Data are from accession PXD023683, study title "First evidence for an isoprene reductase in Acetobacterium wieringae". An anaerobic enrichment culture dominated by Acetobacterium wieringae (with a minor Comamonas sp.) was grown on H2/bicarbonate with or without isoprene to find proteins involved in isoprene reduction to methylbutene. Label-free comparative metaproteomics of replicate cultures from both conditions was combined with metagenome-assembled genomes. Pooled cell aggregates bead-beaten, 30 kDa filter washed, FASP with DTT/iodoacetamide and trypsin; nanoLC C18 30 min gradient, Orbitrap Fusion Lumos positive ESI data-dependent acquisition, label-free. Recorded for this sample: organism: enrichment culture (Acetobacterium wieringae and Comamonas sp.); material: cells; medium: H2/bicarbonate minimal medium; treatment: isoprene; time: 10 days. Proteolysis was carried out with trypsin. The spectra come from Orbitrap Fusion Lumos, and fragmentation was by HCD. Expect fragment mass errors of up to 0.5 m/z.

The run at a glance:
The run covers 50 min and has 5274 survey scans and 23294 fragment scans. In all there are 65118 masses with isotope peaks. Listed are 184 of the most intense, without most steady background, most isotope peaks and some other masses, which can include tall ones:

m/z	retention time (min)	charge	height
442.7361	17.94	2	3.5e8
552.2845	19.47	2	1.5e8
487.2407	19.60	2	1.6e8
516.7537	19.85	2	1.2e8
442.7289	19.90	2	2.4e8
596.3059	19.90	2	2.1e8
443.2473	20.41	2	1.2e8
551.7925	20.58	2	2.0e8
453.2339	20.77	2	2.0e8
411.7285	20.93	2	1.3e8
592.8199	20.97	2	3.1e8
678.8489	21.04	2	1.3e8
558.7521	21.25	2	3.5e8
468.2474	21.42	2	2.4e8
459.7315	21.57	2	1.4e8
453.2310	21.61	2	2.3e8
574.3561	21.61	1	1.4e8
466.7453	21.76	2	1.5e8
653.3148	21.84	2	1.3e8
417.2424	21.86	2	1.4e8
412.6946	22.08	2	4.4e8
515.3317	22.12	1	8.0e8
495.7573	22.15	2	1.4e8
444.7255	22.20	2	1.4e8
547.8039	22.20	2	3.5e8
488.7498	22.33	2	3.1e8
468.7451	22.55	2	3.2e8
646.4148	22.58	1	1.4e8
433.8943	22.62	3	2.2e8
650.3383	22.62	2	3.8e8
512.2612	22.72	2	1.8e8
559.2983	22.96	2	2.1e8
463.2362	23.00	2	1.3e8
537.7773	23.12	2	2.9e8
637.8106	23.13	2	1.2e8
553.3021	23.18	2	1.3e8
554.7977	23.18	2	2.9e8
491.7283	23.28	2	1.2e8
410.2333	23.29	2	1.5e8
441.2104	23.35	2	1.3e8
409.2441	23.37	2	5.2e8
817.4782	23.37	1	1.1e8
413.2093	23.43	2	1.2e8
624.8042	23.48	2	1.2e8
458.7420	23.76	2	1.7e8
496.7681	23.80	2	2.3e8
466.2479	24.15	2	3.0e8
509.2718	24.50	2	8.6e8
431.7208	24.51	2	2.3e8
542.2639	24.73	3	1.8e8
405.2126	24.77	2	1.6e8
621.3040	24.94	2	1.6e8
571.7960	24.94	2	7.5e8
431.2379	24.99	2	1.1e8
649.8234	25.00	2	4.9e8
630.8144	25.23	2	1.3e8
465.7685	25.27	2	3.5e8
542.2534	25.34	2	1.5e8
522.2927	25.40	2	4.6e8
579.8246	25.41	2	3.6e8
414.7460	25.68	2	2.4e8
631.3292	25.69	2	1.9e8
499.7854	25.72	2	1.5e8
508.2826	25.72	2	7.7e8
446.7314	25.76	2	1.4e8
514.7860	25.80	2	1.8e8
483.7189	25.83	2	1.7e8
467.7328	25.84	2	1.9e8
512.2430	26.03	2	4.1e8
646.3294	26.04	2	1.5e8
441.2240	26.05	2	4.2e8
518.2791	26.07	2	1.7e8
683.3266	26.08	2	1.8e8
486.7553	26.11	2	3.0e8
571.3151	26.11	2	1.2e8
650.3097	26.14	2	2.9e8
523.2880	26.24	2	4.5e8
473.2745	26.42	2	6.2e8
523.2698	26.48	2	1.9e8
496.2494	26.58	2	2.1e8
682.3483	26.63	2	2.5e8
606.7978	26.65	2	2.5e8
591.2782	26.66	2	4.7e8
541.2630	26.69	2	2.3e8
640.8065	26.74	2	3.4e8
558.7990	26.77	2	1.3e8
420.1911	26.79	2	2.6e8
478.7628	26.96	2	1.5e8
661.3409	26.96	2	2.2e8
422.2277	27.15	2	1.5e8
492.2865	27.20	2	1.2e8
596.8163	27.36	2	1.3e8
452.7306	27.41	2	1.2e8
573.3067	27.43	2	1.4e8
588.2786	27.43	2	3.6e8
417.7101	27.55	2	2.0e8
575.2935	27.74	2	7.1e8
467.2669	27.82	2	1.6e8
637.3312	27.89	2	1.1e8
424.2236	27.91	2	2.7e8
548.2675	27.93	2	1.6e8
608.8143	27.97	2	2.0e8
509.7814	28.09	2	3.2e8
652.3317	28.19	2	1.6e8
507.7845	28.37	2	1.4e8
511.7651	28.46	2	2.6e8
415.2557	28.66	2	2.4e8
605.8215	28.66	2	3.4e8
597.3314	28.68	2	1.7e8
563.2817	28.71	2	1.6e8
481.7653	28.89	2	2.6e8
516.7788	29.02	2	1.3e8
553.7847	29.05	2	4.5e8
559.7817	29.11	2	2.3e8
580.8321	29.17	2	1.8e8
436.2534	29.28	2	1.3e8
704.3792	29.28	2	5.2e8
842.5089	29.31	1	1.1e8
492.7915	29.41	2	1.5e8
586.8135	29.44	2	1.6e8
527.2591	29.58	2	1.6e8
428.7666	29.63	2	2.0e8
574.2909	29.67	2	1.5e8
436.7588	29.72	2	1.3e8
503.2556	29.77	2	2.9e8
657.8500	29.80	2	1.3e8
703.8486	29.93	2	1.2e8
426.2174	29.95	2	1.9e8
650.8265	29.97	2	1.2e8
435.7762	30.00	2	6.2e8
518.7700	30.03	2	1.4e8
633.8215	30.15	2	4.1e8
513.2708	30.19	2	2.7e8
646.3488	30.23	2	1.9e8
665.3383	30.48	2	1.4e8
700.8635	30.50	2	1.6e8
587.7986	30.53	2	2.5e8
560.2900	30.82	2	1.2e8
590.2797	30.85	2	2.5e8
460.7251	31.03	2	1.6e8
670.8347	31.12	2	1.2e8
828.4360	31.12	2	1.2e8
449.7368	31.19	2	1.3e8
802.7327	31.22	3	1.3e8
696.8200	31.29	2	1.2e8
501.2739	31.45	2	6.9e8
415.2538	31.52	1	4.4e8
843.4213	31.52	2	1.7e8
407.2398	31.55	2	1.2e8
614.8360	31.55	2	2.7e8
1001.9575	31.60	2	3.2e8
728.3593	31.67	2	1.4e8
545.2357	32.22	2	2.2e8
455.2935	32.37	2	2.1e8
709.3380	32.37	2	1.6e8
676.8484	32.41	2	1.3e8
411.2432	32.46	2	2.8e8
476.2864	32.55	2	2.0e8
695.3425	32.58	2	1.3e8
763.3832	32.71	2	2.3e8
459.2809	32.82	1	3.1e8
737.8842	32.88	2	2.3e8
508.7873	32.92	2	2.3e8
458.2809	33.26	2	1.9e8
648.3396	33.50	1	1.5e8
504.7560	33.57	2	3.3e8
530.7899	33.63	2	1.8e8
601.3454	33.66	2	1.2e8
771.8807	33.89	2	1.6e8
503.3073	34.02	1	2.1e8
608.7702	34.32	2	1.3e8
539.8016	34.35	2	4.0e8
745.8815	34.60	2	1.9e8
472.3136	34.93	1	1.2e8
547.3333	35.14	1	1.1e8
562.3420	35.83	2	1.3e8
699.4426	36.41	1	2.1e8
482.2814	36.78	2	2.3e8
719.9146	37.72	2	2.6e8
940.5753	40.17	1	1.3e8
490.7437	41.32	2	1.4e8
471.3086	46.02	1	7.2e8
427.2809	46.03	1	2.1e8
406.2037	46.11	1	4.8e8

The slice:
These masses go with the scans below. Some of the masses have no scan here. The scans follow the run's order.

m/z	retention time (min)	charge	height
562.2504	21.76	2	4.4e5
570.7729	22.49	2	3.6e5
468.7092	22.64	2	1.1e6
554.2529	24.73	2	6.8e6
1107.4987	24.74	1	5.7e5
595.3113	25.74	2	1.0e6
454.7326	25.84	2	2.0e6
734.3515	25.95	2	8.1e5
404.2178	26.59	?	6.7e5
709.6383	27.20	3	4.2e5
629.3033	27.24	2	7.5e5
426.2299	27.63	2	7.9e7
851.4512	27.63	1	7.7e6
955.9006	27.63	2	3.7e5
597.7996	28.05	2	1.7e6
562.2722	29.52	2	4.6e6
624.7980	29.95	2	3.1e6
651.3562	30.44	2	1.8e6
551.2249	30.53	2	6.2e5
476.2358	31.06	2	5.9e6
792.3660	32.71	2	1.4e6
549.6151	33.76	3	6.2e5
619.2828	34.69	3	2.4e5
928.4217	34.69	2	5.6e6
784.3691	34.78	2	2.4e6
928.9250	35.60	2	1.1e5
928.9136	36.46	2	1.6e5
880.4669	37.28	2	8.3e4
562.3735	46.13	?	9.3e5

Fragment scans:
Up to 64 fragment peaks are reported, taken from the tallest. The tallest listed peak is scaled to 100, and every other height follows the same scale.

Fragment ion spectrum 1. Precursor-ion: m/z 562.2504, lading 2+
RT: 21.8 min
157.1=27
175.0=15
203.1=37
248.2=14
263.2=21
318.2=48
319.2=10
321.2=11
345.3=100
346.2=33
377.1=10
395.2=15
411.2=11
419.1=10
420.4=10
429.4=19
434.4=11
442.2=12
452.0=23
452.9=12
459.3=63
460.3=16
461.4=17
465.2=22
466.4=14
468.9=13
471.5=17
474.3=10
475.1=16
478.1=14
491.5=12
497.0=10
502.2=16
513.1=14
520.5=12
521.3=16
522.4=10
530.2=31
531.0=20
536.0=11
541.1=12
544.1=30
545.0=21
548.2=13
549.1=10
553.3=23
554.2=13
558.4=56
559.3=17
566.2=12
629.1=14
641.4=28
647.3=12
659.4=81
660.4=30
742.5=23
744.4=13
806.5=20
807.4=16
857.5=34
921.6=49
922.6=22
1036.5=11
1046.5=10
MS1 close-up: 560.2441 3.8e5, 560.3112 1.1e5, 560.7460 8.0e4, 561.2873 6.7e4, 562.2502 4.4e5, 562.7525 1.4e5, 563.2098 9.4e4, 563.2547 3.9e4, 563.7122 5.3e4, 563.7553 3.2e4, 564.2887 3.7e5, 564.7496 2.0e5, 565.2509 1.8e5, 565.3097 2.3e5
Peaks accounted for: 248.2 [y2 +TK], 345.3 [y3 +P], 459.3 [y4 +N], 558.4 [y5 +V], 659.4 [y6 +T], 806.5 [y7 +M[Oxidation]], 921.6 [y8 +D], 461.4 [y8++], 1036.5 [y9 +D], 203.1 [b2 +SD], 318.2 [b3 +D], 465.2 [b4 +M[Oxidation]], 566.2 [b5 +T], 442.2 [y4-NH3], 641.4 [y6-H2O], 548.2 [b5-H2O], 647.3 [b6-H2O], 553.3 [parent-H2O++], 460.3 [y4 iso1], 559.3 [y5 iso1], 660.4 [y6 iso1], 922.6 [y8 iso1]
Likeliest peptide: SDDM[Oxidation]TVNPTK
Chance of being right: 99%

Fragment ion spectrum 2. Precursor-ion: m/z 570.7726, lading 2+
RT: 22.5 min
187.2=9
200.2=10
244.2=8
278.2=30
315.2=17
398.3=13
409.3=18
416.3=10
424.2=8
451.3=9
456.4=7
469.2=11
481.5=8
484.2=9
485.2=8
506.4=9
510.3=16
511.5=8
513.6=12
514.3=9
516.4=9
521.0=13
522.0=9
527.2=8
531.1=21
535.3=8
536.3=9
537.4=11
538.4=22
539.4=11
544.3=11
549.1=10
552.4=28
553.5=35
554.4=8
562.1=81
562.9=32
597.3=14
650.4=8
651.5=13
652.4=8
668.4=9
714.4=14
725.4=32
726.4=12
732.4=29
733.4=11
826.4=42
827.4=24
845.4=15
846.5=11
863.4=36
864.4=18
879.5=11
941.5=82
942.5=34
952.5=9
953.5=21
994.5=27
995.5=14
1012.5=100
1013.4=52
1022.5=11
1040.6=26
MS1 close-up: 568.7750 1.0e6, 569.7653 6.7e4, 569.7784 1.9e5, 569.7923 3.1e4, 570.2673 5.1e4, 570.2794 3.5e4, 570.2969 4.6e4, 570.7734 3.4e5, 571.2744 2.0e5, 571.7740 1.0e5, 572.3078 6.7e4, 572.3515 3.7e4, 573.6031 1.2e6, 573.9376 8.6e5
Peaks accounted for: 278.2 [y2 +MK], 409.3 [y3 +M], 510.3 [y4 +T], 597.3 [y5 +S], 668.4 [y6 +A], 725.4 [y7 +G], 826.4 [y8 +T], 941.5 [y9 +D], 1012.5 [y10 +A], 200.2 [b2 +KA], 315.2 [b3 +D], 416.3 [b4 +T], 544.3 [b6 +GA], 732.4 [b8 +ST], 863.4 [b9 +M], 994.5 [b10 +M], 398.3 [b4-H2O], 456.4 [b5-NH3], 527.2 [b6-NH3], 714.4 [b8-H2O], 845.4 [b9-H2O], 562.1 [parent-H2O++], 726.4 [y7 iso1], 733.4 [b8 iso1], 827.4 [y8 iso1], 864.4 [b9 iso1], 942.5 [y9 iso1], 1013.4 [y10 iso1]
Likeliest peptide: KADTGASTMMK
Chance of being right: 99%

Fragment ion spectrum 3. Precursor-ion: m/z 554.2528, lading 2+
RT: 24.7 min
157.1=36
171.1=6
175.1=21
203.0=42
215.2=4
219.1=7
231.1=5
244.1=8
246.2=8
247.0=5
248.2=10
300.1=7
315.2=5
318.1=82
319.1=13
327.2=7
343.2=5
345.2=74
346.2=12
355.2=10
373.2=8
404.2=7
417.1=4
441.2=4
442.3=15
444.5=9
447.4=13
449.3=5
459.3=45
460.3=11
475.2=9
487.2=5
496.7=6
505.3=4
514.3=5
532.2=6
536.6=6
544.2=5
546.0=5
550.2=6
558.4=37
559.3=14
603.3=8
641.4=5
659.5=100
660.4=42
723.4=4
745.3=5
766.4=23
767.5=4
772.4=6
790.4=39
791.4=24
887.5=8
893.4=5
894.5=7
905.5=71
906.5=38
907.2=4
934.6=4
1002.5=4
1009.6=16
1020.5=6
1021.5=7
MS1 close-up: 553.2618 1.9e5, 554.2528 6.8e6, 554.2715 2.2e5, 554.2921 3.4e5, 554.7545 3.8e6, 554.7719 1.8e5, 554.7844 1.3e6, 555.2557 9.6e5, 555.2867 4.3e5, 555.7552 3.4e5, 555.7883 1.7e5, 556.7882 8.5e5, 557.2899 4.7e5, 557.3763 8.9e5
Against scan 1, the neutral mass is about 16.00 Da lighter. The peaks in common include that scan's b2, b3, y2, y3, y4, y5 and y6. Moved by the same mass: scan 1's b4 to 449.3, b5 to 550.2, y7 to 790.4, y8 to 905.5, y9 to 1020.5.
Peaks accounted for: 248.2 [y2 +TK], 345.2 [y3 +P], 459.3 [y4 +N], 558.4 [y5 +V], 659.5 [y6 +T], 790.4 [y7 +M], 905.5 [y8 +D], 1020.5 [y9 +D], 203.0 [b2 +SD], 318.1 [b3 +D], 449.3 [b4 +M], 550.2 [b5 +T], 231.1 [y2-NH3], 327.2 [y3-H2O], 441.2 [y4-H2O], 442.3 [y4-NH3], 641.4 [y6-H2O], 772.4 [y7-H2O], 887.5 [y8-H2O], 1002.5 [y9-H2O], 300.1 [b3-H2O], 532.2 [b5-H2O], 745.3 [b7-H2O], 175.1 [a2], 460.3 [y4 iso1], 559.3 [y5 iso1], 660.4 [y6 iso1], 791.4 [y7 iso1], 906.5 [y8 iso1]
Likeliest peptide: SDDMTVNPTK
Chance of being right: 99%

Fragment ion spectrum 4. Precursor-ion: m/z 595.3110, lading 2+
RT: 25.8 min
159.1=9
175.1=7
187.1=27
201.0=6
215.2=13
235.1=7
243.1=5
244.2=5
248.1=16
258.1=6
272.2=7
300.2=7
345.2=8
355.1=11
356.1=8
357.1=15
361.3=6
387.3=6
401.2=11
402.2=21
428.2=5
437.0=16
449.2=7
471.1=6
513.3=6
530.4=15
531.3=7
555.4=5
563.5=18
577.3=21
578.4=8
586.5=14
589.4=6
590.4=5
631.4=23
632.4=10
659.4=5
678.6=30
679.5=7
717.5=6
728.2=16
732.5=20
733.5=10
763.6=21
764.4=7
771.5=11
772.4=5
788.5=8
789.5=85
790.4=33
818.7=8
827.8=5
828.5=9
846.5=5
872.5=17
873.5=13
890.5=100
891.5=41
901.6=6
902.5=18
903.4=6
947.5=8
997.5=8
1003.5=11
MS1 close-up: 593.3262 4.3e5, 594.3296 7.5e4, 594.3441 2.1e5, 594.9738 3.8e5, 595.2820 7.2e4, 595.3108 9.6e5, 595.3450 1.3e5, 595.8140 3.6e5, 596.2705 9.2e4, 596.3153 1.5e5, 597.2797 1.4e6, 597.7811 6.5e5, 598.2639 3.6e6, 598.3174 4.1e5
Peaks accounted for: 175.1 [y1 +R], 345.2 [y3 +GL], 402.2 [y4 +G], 530.4 [y5 +Q], 631.4 [y6 +T], 732.5 [y7 +T], 789.5 [y8 +G], 890.5 [y9 +T], 1003.5 [y10 +I], 187.1 [b2 +GE], 300.2 [b3 +I], 401.2 [b4 +T], 788.5 [b8], 902.5 [b10 +GG], 513.3 [y5-NH3], 771.5 [y8-H2O], 872.5 [y9-H2O], 828.5 [b9-NH3], 997.5 [b11-H2O], 159.1 [a2], 272.2 [a3], 586.5 [parent-H2O++], 632.4 [y6 iso1], 733.5 [y7 iso1], 790.4 [y8 iso1], 891.5 [y9 iso1], 903.4 [b10 iso1]
Likeliest peptide: GEITGTTQGGLR
Chance of being right: 99%

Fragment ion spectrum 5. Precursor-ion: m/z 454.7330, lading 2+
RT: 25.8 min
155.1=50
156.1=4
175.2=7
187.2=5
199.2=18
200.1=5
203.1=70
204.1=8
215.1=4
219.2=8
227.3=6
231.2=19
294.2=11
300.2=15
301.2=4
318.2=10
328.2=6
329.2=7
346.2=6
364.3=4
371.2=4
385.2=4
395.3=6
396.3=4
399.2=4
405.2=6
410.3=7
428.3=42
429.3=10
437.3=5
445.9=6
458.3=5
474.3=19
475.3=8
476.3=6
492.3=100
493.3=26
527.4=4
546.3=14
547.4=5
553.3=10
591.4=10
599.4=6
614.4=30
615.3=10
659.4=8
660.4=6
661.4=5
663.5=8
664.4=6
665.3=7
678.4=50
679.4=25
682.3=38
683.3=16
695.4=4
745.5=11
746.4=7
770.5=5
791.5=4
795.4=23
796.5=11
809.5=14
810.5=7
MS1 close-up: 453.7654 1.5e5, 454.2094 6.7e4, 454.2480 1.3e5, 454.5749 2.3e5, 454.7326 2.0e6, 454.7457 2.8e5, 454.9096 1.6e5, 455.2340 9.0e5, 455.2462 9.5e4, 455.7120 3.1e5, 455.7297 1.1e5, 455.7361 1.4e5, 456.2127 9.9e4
Peaks accounted for: 294.2 [y2 +M[Oxidation]K], 395.3 [y3 +T], 492.3 [y4 +P], 591.4 [y5 +V], 678.4 [y6 +S], 809.5 [y7 +M], 405.2 [y7++], 231.2 [b2 +VM], 318.2 [b3 +S], 474.3 [y4-H2O], 791.5 [y7-H2O], 300.2 [b3-H2O], 399.2 [b4-H2O], 203.1 [a2], 493.3 [y4 iso1], 679.4 [y6 iso1], 810.5 [y7 iso1]
Likeliest peptide: VMSVPTM[Oxidation]K
Chance of being right: 95%

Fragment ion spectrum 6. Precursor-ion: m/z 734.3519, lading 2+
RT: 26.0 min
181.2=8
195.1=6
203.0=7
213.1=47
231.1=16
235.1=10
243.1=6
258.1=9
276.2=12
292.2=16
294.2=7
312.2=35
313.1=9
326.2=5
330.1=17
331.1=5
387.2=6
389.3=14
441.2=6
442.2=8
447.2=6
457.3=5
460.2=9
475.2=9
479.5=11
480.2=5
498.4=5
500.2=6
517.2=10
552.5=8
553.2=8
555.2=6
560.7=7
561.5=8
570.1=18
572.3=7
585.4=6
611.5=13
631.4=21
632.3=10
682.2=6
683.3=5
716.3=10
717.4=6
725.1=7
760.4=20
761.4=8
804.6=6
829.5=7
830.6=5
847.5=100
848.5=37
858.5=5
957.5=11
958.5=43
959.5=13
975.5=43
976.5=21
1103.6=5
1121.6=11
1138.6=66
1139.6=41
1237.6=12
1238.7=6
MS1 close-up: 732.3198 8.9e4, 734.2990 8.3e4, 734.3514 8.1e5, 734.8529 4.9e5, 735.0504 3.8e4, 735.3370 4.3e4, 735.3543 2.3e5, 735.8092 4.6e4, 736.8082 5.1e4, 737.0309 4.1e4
Peaks accounted for: 276.2 [y2 +EK], 389.3 [y3 +I], 460.2 [y4 +A], 517.2 [y5 +G], 631.4 [y6 +N], 760.4 [y7 +E], 847.5 [y8 +S], 975.5 [y9 +Q], 1138.6 [y10 +Y], 570.1 [y10++], 1237.6 [y11 +V], 231.1 [b2 +ET], 330.1 [b3 +V], 258.1 [y2-H2O], 442.2 [y4-H2O], 829.5 [y8-H2O], 957.5 [y9-H2O], 958.5 [y9-NH3], 479.5 [y9-H2O++], 1121.6 [y10-NH3], 213.1 [b2-H2O], 312.2 [b3-H2O], 475.2 [b4-H2O], 203.0 [a2], 632.3 [y6 iso1], 761.4 [y7 iso1], 848.5 [y8 iso1], 959.5 [y9-NH3 iso1], 976.5 [y9 iso1], 1139.6 [y10 iso1], 1238.7 [y11 iso1]
Likeliest peptide: ETVYQSENGAIEK
Chance of being right: 99%

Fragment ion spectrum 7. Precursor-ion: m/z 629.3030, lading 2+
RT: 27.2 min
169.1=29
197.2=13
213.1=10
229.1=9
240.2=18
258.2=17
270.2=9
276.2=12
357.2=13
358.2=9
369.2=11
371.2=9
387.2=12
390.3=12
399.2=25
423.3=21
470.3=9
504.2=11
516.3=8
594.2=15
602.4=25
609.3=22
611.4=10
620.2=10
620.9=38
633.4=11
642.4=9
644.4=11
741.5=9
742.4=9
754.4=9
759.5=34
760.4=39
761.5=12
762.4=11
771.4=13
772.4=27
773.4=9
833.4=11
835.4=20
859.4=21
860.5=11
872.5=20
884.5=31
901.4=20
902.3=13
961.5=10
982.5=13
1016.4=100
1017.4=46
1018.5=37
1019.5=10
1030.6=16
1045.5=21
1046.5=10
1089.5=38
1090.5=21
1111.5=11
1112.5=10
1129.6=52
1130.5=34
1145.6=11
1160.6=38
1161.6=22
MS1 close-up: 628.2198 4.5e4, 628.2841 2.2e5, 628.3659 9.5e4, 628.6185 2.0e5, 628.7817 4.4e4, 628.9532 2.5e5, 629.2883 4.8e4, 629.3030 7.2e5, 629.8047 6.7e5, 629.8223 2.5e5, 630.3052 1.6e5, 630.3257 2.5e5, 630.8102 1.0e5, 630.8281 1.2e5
Peaks accounted for: 276.2 [y2 +EK], 423.3 [y3 +F], 609.3 [y5 +GE], 772.4 [y6 +Y], 901.4 [y7 +E], 1016.4 [y8 +D], 1129.6 [y9 +I], 357.2 [b3 +KID], 835.4 [b7], 982.5 [b8 +F], 1111.5 [b9 +E], 258.2 [y2-H2O], 754.4 [y6-H2O], 773.4 [y6 iso1], 902.3 [y7 iso1], 1017.4 [y8 iso1], 1130.5 [y9 iso1]
Likeliest peptide: KIDEYGEFEK
Chance of being right: 99%

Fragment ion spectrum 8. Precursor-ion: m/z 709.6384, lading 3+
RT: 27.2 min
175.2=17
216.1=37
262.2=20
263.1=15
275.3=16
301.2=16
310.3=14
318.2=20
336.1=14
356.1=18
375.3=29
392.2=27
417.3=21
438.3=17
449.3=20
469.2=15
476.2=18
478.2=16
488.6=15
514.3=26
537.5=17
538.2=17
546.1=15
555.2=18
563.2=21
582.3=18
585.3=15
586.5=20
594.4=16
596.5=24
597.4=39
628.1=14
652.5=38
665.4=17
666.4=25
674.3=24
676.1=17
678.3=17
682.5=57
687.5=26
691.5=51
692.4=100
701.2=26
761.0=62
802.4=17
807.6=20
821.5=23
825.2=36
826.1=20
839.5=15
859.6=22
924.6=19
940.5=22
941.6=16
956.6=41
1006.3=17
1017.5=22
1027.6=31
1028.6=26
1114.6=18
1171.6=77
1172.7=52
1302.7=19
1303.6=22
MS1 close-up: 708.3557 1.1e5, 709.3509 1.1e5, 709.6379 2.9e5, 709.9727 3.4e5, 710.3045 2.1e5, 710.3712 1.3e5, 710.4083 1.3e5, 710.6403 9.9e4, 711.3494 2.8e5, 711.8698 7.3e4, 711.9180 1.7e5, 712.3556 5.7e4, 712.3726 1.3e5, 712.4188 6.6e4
Peaks accounted for: 275.3 [y2 +KK], 438.3 [y3 +Y], 596.5 [y5 +SA], 839.5 [y7 +EN], 940.5 [y8 +T], 1027.6 [y9 +S], 514.3 [y9++], 1114.6 [y10 +S], 1171.6 [y11 +G], 586.5 [y11++], 1302.7 [y12 +M], 687.5 [y13++ +A], 761.0 [y14++ +F], 956.6 [y17++ +M[Oxidation]DE], 216.1 [b2 +TN], 478.2 [b4 +M[Oxidation]D], 594.4 [b11++], 821.5 [y7-H2O], 585.3 [b11-H2O++], 825.2 [b7 or y15++], 941.6 [y8 iso1], 1028.6 [y9 iso1], 1172.7 [y11 iso1]
Likeliest peptide: TNM[Oxidation]DEFAMGSSTENSAYKK
Chance of being right: 99%

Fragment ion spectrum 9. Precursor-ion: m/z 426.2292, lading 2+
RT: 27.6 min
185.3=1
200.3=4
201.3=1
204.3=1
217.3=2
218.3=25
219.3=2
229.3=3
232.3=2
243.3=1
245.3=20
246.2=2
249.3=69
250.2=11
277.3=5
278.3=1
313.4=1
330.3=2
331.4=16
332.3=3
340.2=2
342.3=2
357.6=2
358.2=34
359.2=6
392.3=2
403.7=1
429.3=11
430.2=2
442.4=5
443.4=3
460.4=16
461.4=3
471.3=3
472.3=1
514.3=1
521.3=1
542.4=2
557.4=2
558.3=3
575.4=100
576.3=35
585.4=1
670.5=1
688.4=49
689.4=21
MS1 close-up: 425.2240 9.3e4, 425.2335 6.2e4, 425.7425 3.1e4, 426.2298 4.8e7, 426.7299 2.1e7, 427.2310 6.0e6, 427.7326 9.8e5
Peaks accounted for: 218.3 [y2 +AK], 331.4 [y3 +L], 460.4 [y4 +E], 575.4 [y5 +D], 688.4 [y6 +I], 277.3 [b2 +YI], 200.3 [y2-H2O], 442.4 [y4-H2O], 557.4 [y5-H2O], 558.3 [y5-NH3], 249.3 [a2], 461.4 [y4 iso1], 576.3 [y5 iso1], 689.4 [y6 iso1]
Likeliest peptide: YIDELAK
Chance of being right: 85%

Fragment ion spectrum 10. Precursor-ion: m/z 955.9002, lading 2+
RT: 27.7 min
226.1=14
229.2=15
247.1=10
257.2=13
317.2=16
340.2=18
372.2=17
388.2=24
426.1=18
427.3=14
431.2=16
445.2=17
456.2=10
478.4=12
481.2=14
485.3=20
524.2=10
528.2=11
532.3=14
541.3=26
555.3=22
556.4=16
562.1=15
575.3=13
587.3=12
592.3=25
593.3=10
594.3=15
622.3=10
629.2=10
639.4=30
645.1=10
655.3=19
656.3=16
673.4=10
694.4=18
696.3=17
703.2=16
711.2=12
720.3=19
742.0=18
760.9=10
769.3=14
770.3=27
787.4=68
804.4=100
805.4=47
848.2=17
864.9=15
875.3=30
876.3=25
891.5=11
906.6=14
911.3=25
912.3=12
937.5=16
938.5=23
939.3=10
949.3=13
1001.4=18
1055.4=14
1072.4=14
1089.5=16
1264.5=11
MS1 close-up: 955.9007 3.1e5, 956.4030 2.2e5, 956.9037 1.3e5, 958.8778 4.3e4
Peaks accounted for: 804.4 [y7], 875.3 [y8 +A], 317.2 [b3 +DSN], 388.2 [b4 +A], 445.2 [b5 +G], 592.3 [b6 +F], 720.3 [b7 +Q], 848.2 [b8 +Q], 949.3 [b9 +T], 247.1 [y2-NH3], 787.4 [y7-NH3], 575.3 [b6-NH3], 703.2 [b7-NH3], 1089.5 [b11-H2O], 593.3 [b6 iso1], 805.4 [y7 iso1]
Likeliest peptide: DSNAGFQQTSAPQSNNNM
Chance of being right: 99%

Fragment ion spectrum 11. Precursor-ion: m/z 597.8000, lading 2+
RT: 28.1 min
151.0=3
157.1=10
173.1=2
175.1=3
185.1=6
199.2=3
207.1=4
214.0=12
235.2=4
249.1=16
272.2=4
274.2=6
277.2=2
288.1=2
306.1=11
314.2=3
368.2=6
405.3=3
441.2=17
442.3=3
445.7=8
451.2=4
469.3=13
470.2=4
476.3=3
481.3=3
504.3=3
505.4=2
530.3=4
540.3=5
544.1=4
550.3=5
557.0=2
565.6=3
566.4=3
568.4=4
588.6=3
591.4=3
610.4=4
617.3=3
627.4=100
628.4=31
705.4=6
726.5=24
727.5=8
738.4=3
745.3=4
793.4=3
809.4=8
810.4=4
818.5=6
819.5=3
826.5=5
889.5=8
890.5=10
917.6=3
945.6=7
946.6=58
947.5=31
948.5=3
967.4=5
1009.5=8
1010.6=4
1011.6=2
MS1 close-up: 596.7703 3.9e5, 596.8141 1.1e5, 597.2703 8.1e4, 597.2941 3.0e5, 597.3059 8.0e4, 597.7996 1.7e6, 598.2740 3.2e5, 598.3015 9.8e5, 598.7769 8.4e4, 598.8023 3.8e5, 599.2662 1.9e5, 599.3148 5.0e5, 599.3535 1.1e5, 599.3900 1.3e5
Peaks accounted for: 175.1 [y1 +R], 530.3 [y5], 627.4 [y6 +P], 314.2 [y6++], 726.5 [y7 +V], 889.5 [y8 +Y], 445.7 [y8++], 946.6 [y9 +G], 249.1 [b2 +TM[Oxidation]], 306.1 [b3 +G], 469.3 [b4 +Y], 568.4 [b5 +V], 793.4 [b8 +PGA], 157.1 [y1-H2O], 272.2 [y2-NH3], 610.4 [y6-NH3], 288.1 [b3-H2O], 451.2 [b4-H2O], 550.3 [b5-H2O], 441.2 [a4], 470.2 [b4 iso1], 628.4 [y6 iso1], 727.5 [y7 iso1], 947.5 [y9 iso1]
Likeliest peptide: TM[Oxidation]GYVPGAINR
Chance of being right: 99%

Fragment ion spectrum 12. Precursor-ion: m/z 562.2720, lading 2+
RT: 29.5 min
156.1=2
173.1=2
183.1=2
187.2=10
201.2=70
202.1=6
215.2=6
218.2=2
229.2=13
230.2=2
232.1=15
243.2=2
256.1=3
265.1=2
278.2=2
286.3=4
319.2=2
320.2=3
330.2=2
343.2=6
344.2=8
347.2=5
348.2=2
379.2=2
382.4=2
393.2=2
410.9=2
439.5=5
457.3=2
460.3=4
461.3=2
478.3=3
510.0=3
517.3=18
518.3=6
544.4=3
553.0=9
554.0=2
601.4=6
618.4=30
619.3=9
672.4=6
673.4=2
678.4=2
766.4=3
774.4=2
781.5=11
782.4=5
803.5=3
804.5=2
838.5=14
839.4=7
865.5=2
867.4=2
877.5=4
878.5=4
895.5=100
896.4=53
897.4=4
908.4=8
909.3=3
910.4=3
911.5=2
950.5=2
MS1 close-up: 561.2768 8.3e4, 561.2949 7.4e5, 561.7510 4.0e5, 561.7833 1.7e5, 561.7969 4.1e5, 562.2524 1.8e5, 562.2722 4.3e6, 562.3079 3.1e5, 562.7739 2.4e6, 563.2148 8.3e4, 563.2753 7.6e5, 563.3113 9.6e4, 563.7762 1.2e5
Peaks accounted for: 232.1 [y2 +GR], 347.2 [y3 +D], 460.3 [y4 +I], 517.3 [y5 +G], 618.4 [y6 +T], 781.5 [y7 +Y], 838.5 [y8 +G], 895.5 [y9 +G], 229.2 [b2 +DI], 286.3 [b3 +G], 343.2 [b4 +G], 215.2 [y2-NH3], 330.2 [y3-NH3], 601.4 [y6-NH3], 877.5 [y9-H2O], 878.5 [y9-NH3], 201.2 [a2], 478.3 [a5], 553.0 [parent-H2O++], 518.3 [y5 iso1], 619.3 [y6 iso1], 782.4 [y7 iso1], 839.4 [y8 iso1], 896.4 [y9 iso1]
Likeliest peptide: DIGGYTGIDGR
Chance of being right: 99%

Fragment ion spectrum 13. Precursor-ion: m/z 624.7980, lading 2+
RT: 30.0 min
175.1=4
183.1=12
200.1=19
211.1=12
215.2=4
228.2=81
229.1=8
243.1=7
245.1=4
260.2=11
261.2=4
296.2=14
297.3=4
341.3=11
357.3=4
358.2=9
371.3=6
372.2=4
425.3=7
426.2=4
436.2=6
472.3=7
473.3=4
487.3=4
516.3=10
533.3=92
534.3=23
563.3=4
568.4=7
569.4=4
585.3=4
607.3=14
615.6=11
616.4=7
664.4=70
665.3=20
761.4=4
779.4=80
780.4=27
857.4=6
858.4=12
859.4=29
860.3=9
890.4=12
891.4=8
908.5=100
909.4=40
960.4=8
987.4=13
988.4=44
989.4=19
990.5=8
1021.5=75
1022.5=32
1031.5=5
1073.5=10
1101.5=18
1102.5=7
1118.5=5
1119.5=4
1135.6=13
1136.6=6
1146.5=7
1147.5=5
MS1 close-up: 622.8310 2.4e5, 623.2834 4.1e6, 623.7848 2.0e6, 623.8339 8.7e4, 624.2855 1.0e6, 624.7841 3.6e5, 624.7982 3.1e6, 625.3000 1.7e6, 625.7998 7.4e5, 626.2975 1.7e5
Peaks accounted for: 175.1 [y1 +R], 436.2 [y4 +SSS], 533.3 [y5 +P], 664.4 [y6 +M], 779.4 [y7 +D], 908.5 [y8 +E], 1021.5 [y9 +I], 1135.6 [y10 +N], 228.2 [b2 +LN], 341.3 [b3 +I], 585.3 [b5 +ED], 987.4 [b9], 245.1 [y2-NH3], 516.3 [y5-NH3], 761.4 [y7-H2O], 890.4 [y8-H2O], 1118.5 [y10-NH3], 211.1 [b2-NH3], 200.1 [a2], 615.6 [parent-H2O++], 534.3 [y5 iso1], 665.3 [y6 iso1], 780.4 [y7 iso1], 891.4 [y8-H2O iso1], 909.4 [y8 iso1], 1022.5 [y9 iso1], 1119.5 [y10-NH3 iso1], 1136.6 [y10 iso1]
Likeliest peptide: LNIEDMPSSSR
Chance of being right: 99%

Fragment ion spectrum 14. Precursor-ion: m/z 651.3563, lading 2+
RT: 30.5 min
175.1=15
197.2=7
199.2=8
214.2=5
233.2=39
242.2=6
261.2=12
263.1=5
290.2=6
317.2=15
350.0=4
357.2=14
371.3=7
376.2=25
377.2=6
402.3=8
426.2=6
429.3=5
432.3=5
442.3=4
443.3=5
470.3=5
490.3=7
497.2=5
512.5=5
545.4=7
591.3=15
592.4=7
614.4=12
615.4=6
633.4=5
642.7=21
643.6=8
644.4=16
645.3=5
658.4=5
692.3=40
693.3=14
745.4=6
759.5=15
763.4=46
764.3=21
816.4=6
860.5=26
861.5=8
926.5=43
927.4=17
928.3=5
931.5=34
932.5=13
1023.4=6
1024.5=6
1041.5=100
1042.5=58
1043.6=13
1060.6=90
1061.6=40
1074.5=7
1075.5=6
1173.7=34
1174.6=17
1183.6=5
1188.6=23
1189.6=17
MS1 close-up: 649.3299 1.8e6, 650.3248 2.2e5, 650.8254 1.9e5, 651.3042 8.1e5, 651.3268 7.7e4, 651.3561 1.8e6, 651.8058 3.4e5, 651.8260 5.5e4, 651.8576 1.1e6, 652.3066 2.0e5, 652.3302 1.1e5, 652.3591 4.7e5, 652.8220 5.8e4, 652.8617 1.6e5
Peaks accounted for: 175.1 [y1 +R], 317.2 [y3 +AA], 432.3 [y4 +D], 545.4 [y5 +L], 644.4 [y6 +V], 759.5 [y7 +D], 860.5 [y8 +T], 931.5 [y9 +A], 1060.6 [y10 +E], 1173.7 [y11 +I], 242.2 [b2 +KI], 371.3 [b3 +E], 442.3 [b4 +A], 658.4 [b6 +TD], 214.2 [a2], 642.7 [parent-H2O++], 645.3 [y6 iso1], 861.5 [y8 iso1], 932.5 [y9 iso1], 1061.6 [y10 iso1], 1174.6 [y11 iso1]
Likeliest peptide: KIEATDVLDAAR
Chance of being right: 99%

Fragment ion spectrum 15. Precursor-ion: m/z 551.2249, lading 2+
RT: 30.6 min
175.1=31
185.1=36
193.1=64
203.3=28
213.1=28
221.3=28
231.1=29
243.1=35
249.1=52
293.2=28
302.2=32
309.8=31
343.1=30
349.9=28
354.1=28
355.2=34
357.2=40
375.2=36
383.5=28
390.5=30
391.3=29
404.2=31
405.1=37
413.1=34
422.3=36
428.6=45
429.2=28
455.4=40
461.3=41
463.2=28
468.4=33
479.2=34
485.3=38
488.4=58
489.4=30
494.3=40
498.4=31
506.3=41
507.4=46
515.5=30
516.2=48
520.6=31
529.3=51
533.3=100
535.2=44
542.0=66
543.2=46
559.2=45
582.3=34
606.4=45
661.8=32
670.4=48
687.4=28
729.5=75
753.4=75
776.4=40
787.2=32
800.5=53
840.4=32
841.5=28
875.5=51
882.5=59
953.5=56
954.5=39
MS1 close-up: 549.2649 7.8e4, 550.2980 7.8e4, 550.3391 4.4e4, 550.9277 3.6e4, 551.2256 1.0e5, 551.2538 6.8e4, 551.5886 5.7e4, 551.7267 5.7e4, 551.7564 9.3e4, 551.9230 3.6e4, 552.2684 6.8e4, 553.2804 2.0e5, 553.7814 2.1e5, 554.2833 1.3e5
Peaks accounted for: none made
Likeliest peptide: none found

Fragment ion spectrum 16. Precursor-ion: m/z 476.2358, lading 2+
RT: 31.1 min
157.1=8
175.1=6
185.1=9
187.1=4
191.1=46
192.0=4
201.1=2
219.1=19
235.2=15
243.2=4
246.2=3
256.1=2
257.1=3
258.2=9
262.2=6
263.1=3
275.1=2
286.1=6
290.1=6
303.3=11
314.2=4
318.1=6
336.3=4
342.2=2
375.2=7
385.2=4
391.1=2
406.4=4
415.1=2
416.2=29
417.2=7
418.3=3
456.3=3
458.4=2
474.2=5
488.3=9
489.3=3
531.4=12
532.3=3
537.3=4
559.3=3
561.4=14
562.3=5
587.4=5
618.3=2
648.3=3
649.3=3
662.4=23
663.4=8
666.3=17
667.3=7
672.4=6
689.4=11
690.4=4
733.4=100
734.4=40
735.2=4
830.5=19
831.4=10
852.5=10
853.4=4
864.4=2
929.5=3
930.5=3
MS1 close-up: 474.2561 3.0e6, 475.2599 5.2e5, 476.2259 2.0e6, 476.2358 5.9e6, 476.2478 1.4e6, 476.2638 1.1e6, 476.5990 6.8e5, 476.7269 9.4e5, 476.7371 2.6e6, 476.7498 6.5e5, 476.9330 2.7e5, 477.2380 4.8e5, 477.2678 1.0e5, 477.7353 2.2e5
Peaks accounted for: 246.2 [y2 +VK], 303.3 [y3 +G], 416.2 [y4 +I], 531.4 [y5 +D], 662.4 [y6 +M], 733.4 [y7 +A], 864.4 [y8 +M], 219.1 [b2 +SM], 290.1 [b3 +A], 649.3 [b6 +MDI], 201.1 [b2-H2O], 191.1 [a2], 262.2 [a3], 417.2 [y4 iso1], 532.3 [y5 iso1], 663.4 [y6 iso1], 734.4 [y7 iso1]
Likeliest peptide: SMAMDIGVK
Chance of being right: 99%

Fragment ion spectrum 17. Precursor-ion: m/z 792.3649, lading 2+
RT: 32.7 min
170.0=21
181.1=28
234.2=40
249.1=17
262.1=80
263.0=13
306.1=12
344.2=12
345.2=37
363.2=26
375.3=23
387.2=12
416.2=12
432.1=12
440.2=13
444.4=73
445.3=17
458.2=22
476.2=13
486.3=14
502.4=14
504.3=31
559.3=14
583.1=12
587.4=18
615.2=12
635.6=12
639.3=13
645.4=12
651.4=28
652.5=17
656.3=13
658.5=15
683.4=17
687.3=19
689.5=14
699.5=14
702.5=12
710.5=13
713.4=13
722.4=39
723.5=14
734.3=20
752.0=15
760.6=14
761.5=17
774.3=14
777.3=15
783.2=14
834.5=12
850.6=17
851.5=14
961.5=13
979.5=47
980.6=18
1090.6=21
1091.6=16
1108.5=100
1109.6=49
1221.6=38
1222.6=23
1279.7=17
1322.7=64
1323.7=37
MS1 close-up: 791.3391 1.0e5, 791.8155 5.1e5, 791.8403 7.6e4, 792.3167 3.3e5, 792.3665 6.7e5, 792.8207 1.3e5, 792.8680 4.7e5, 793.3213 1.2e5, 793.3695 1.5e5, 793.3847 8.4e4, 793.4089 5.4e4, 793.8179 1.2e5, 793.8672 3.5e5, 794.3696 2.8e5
Peaks accounted for: 375.3 [y3 +IDK], 504.3 [y4 +E], 651.4 [y5 +F], 722.4 [y6 +A], 850.6 [y7 +Q], 979.5 [y8 +E], 1108.5 [y9 +E], 1221.6 [y10 +I], 1322.7 [y11 +T], 363.2 [b3 +NM[Oxidation]T], 476.2 [b4 +I], 734.3 [b6 +EE], 486.3 [y4-H2O], 961.5 [y8-H2O], 1090.6 [y9-H2O], 345.2 [b3-H2O], 458.2 [b4-H2O], 587.4 [b5-H2O], 234.2 [a2], 262.1 [b2 or y2], 723.5 [y6 iso1], 980.6 [y8 iso1], 1091.6 [y9-H2O iso1], 1109.6 [y9 iso1], 1222.6 [y10 iso1], 1323.7 [y11 iso1]
Likeliest peptide: NM[Oxidation]TIEEQAFEIDK
Chance of being right: 99%

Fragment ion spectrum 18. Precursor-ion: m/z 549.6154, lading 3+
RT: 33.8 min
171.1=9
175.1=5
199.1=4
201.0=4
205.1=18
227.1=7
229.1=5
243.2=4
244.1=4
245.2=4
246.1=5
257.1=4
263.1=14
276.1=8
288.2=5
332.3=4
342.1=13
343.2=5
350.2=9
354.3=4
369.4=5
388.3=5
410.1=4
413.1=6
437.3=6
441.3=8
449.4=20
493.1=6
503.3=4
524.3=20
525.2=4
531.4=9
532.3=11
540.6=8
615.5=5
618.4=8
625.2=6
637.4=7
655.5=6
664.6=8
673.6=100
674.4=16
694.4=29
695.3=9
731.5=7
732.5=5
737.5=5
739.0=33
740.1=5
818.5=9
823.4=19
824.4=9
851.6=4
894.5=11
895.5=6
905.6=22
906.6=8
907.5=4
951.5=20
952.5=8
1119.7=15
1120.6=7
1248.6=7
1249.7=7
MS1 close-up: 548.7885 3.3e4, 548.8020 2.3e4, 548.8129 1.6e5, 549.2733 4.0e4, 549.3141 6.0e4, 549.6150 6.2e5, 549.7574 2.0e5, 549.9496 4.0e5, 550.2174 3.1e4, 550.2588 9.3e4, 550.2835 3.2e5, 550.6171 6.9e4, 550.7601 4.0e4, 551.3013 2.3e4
Peaks accounted for: 388.3 [y3 +LKK], 503.3 [y4 +D], 618.4 [y5 +D], 731.5 [y6 +L], 818.5 [y7 +S], 905.6 [y8 +S], 1119.7 [y10 +DV], 1248.6 [y11 +E], 673.6 [y12++ +P], 449.4 [y12+++], 739.0 [y13++ +M], 171.1 [b2 +GL], 257.1 [y2-H2O], 906.6 [y8 iso1], 1120.6 [y10 iso1]
Likeliest peptide: GLMPEDVSSLDDLKK
Chance of being right: 99%

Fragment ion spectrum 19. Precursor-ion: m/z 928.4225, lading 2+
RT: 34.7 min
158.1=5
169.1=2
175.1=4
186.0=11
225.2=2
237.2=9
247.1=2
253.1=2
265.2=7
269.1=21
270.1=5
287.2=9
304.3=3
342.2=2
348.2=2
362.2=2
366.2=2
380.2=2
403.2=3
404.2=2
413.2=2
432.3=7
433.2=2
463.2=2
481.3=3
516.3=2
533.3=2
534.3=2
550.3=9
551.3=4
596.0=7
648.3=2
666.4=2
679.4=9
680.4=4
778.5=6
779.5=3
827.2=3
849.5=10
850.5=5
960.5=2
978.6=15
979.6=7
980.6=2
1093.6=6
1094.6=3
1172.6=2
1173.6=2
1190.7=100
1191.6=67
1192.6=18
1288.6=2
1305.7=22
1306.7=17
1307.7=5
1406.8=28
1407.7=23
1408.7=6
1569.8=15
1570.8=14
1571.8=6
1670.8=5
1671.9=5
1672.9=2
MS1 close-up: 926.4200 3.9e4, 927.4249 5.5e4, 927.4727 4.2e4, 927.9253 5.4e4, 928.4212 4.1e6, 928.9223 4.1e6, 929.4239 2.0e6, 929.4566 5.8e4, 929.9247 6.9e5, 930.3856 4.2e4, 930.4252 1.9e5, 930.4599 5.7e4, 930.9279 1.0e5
Peaks accounted for: 175.1 [y1 +R], 304.3 [y2 +E], 403.2 [y3 +V], 550.3 [y4 +F], 679.4 [y5 +E], 778.5 [y6 +V], 849.5 [y7 +A], 978.6 [y8 +E], 1093.6 [y9 +D], 1190.7 [y10 +P], 596.0 [y10++], 1305.7 [y11 +D], 1406.8 [y12 +T], 1569.8 [y13 +Y], 1670.8 [y14 +T], 186.0 [b2 +NA], 287.2 [b3 +T], 551.3 [b5 +YT], 666.4 [b6 +D], 1306.7 [b12], 960.5 [y8-H2O], 1172.6 [y10-H2O], 1173.6 [y10-NH3], 169.1 [b2-NH3], 269.1 [b3-H2O], 432.3 [b4-H2O], 533.3 [b5-H2O], 648.3 [b6-H2O], 680.4 [y5 iso1], 779.5 [y6 iso1], 850.5 [y7 iso1], 979.6 [y8 iso1], 1094.6 [y9 iso1], 1191.6 [y10 iso1], 1307.7 [b12 iso1], 1407.7 [y12 iso1], 1570.8 [y13 iso1], 1671.9 [y14 iso1]
Likeliest peptide: NATYTDPDEAVEFVER
Chance of being right: 99%

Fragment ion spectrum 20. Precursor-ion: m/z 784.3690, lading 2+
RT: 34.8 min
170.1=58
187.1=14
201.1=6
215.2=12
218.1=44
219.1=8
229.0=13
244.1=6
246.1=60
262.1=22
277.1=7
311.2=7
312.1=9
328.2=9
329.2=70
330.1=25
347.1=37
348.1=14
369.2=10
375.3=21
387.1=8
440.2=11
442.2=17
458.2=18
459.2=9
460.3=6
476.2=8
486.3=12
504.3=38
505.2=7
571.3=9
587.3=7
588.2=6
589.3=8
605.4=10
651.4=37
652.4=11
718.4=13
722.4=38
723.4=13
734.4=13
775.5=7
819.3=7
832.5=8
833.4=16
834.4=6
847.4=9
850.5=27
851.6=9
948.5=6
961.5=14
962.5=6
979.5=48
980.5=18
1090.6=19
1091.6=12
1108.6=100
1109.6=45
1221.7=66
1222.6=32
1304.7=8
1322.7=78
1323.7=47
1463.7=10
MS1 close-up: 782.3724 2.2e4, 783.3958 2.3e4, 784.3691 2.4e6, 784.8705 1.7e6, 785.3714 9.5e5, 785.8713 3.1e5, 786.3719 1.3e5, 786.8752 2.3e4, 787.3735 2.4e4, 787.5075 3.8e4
Compared with scan 17, this peptide measures about 15.99 Da lighter. The peaks in common include scan 17's y4, y5, y6, y7, y8, y9, y10 and y11. Shifted by that mass: that scan's b3 to 347.1, b6 to 718.4.
Peaks accounted for: 262.1 [y2 +DK], 375.3 [y3 +I], 504.3 [y4 +E], 651.4 [y5 +F], 722.4 [y6 +A], 850.5 [y7 +Q], 979.5 [y8 +E], 1108.6 [y9 +E], 1221.7 [y10 +I], 1322.7 [y11 +T], 246.1 [b2 +NM], 347.1 [b3 +T], 589.3 [b5 +IE], 718.4 [b6 +E], 244.1 [y2-H2O], 486.3 [y4-H2O], 832.5 [y7-H2O], 833.4 [y7-NH3], 961.5 [y8-H2O], 1090.6 [y9-H2O], 1304.7 [y11-H2O], 229.0 [b2-NH3], 329.2 [b3-H2O], 442.2 [b4-H2O], 571.3 [b5-H2O], 218.1 [a2], 775.5 [parent-H2O++], 505.2 [y4 iso1], 652.4 [y5 iso1], 723.4 [y6 iso1], 834.4 [y7-NH3 iso1], 851.6 [y7 iso1], 980.5 [y8 iso1], 1091.6 [y9-H2O iso1], 1109.6 [y9 iso1], 1222.6 [y10 iso1], 1323.7 [y11 iso1]
Likeliest peptide: NMTIEEQAFEIDK
Chance of being right: 99%

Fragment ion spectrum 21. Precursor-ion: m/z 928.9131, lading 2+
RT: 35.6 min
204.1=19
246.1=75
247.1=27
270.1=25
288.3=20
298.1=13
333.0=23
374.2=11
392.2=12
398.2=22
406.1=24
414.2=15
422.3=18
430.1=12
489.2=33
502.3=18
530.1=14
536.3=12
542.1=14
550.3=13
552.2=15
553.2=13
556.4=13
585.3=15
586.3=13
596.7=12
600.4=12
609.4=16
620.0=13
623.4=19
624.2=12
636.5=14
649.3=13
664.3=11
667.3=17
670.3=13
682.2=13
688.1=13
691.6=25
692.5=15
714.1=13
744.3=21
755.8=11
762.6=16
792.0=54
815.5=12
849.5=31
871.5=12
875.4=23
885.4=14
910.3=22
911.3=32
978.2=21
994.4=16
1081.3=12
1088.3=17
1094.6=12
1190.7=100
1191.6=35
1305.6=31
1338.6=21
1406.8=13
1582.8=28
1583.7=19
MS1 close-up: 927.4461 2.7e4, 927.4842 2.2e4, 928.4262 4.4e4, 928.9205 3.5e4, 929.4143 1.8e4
Relative to scan 19, the neutral mass is about 0.98 Da heavier. The peaks in common include that scan's y4, y7, y10, y11 and y12.
Peaks accounted for: 550.3 [y4], 849.5 [y7 +AVE], 1190.7 [y10 +PDE], 1305.6 [y11 +D], 1406.8 [y12 +T], 871.5 [y15++ +ATY], 288.3 [b3 +N[Deamidated]AT], 552.2 [b5 +YT], 667.3 [b6 +D], 270.1 [b3-H2O], 649.3 [b6-H2O], 1191.6 [y10 iso1]
Likeliest peptide: N[Deamidated]ATYTDPDEAVEFVER
Chance of being right: 95%

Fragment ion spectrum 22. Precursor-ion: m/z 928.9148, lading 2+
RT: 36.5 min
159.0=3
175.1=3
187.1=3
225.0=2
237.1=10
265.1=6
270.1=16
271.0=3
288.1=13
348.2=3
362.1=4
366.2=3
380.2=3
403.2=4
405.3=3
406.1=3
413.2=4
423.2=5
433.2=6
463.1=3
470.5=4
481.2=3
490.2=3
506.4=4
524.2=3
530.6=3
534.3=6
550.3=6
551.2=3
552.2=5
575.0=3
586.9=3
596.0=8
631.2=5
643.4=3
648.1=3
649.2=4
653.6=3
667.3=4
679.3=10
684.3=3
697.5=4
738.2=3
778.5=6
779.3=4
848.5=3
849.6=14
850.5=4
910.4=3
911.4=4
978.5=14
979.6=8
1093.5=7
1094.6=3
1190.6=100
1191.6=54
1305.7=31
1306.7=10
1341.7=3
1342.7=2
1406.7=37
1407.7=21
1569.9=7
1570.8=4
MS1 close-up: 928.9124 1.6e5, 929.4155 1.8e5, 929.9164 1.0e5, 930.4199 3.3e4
Same precursor as scan 21. The peaks in common include that scan's b3, b5, b6, y4, y7, y10, y11 and y12.
Peaks accounted for: 175.1 [y1 +R], 403.2 [y3 +VE], 550.3 [y4 +F], 679.3 [y5 +E], 778.5 [y6 +V], 849.6 [y7 +A], 978.5 [y8 +E], 1093.5 [y9 +D], 1190.6 [y10 +P], 596.0 [y10++], 1305.7 [y11 +D], 1406.7 [y12 +T], 187.1 [b2 +N[Deamidated]A], 288.1 [b3 +T], 552.2 [b5 +YT], 667.3 [b6 +D], 270.1 [b3-H2O], 433.2 [b4-H2O], 534.3 [b5-H2O], 649.2 [b6-H2O], 423.2 [a4], 524.2 [a5], 551.2 [y4 iso1], 850.5 [y7 iso1], 979.6 [y8 iso1], 1094.6 [y9 iso1], 1191.6 [y10 iso1], 1306.7 [y11 iso1], 1407.7 [y12 iso1]
Likeliest peptide: N[Deamidated]ATYTDPDEAVEFVER
Chance of being right: 98%

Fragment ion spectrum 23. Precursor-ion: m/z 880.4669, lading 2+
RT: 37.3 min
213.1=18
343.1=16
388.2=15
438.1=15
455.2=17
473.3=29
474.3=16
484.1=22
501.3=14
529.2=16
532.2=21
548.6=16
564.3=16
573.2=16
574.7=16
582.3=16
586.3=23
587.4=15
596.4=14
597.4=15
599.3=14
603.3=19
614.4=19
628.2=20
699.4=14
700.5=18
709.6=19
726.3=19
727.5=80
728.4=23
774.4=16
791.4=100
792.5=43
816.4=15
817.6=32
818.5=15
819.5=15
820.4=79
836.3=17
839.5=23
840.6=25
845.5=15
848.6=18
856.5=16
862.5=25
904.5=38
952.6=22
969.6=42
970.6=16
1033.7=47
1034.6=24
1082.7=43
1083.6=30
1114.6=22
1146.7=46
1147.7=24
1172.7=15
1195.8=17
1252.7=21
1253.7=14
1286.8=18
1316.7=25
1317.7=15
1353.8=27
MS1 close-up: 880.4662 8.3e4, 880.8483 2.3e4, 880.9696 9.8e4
Peaks accounted for: 791.4 [y7], 904.5 [y8 +I], 1033.7 [y9 +E], 1146.7 [y10 +L], 1316.7 [y12 +GL], 343.1 [b3 +IN[Deamidated]N], 501.3 [b5 +TG], 614.4 [b6 +L], 727.5 [b7 +L], 856.5 [b8 +E], 969.6 [b9 +I], 596.4 [b6-H2O], 597.4 [b6-NH3], 839.5 [b8-NH3], 952.6 [b9-NH3], 1252.7 [b12-H2O], 1353.8 [b13-H2O], 586.3 [a6], 699.4 [a7], 473.3 [a5 or y4-NH3], 709.6 [y13++ or b7-H2O], 728.4 [b7 iso1], 792.5 [y7 iso1], 970.6 [b9 iso1], 1034.6 [y9 iso1], 1147.7 [y10 iso1], 1317.7 [y12 iso1]
Likeliest peptide: IN[Deamidated]NTGLLEIPM[Oxidation]GTTLR
Chance of being right: 70%
Also possible: INN[Deamidated]TGLLEIPM[Oxidation]GTTLR (prob. 20%)
Localization is not certain.

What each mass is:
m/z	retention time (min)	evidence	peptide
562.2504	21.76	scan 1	SDDM[Oxidation]TVNPTK
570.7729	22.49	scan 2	KADTGASTMMK
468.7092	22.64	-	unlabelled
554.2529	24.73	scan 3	SDDMTVNPTK
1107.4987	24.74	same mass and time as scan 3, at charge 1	SDDMTVNPTK
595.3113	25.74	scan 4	GEITGTTQGGLR
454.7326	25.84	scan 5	VMSVPTM[Oxidation]K
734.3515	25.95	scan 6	ETVYQSENGAIEK
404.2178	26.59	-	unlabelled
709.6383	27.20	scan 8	TNM[Oxidation]DEFAMGSSTENSAYKK
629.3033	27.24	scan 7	KIDEYGEFEK
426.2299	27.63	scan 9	YIDELAK
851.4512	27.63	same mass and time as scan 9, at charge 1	YIDELAK
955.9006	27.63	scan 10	DSNAGFQQTSAPQSNNNM
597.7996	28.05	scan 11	TM[Oxidation]GYVPGAINR
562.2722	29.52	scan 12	DIGGYTGIDGR
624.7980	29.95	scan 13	LNIEDMPSSSR
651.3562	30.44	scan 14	KIEATDVLDAAR
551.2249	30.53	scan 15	unlabelled
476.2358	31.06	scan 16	SMAMDIGVK
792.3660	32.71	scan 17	NM[Oxidation]TIEEQAFEIDK
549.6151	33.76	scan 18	GLMPEDVSSLDDLKK
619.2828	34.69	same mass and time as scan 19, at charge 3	NATYTDPDEAVEFVER
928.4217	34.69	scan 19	NATYTDPDEAVEFVER
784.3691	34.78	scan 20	NMTIEEQAFEIDK
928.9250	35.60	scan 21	N[Deamidated]ATYTDPDEAVEFVER
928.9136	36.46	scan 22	N[Deamidated]ATYTDPDEAVEFVER
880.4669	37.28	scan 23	IN[Deamidated]NTGLLEIPM[Oxidation]GTTLR (site uncertain)
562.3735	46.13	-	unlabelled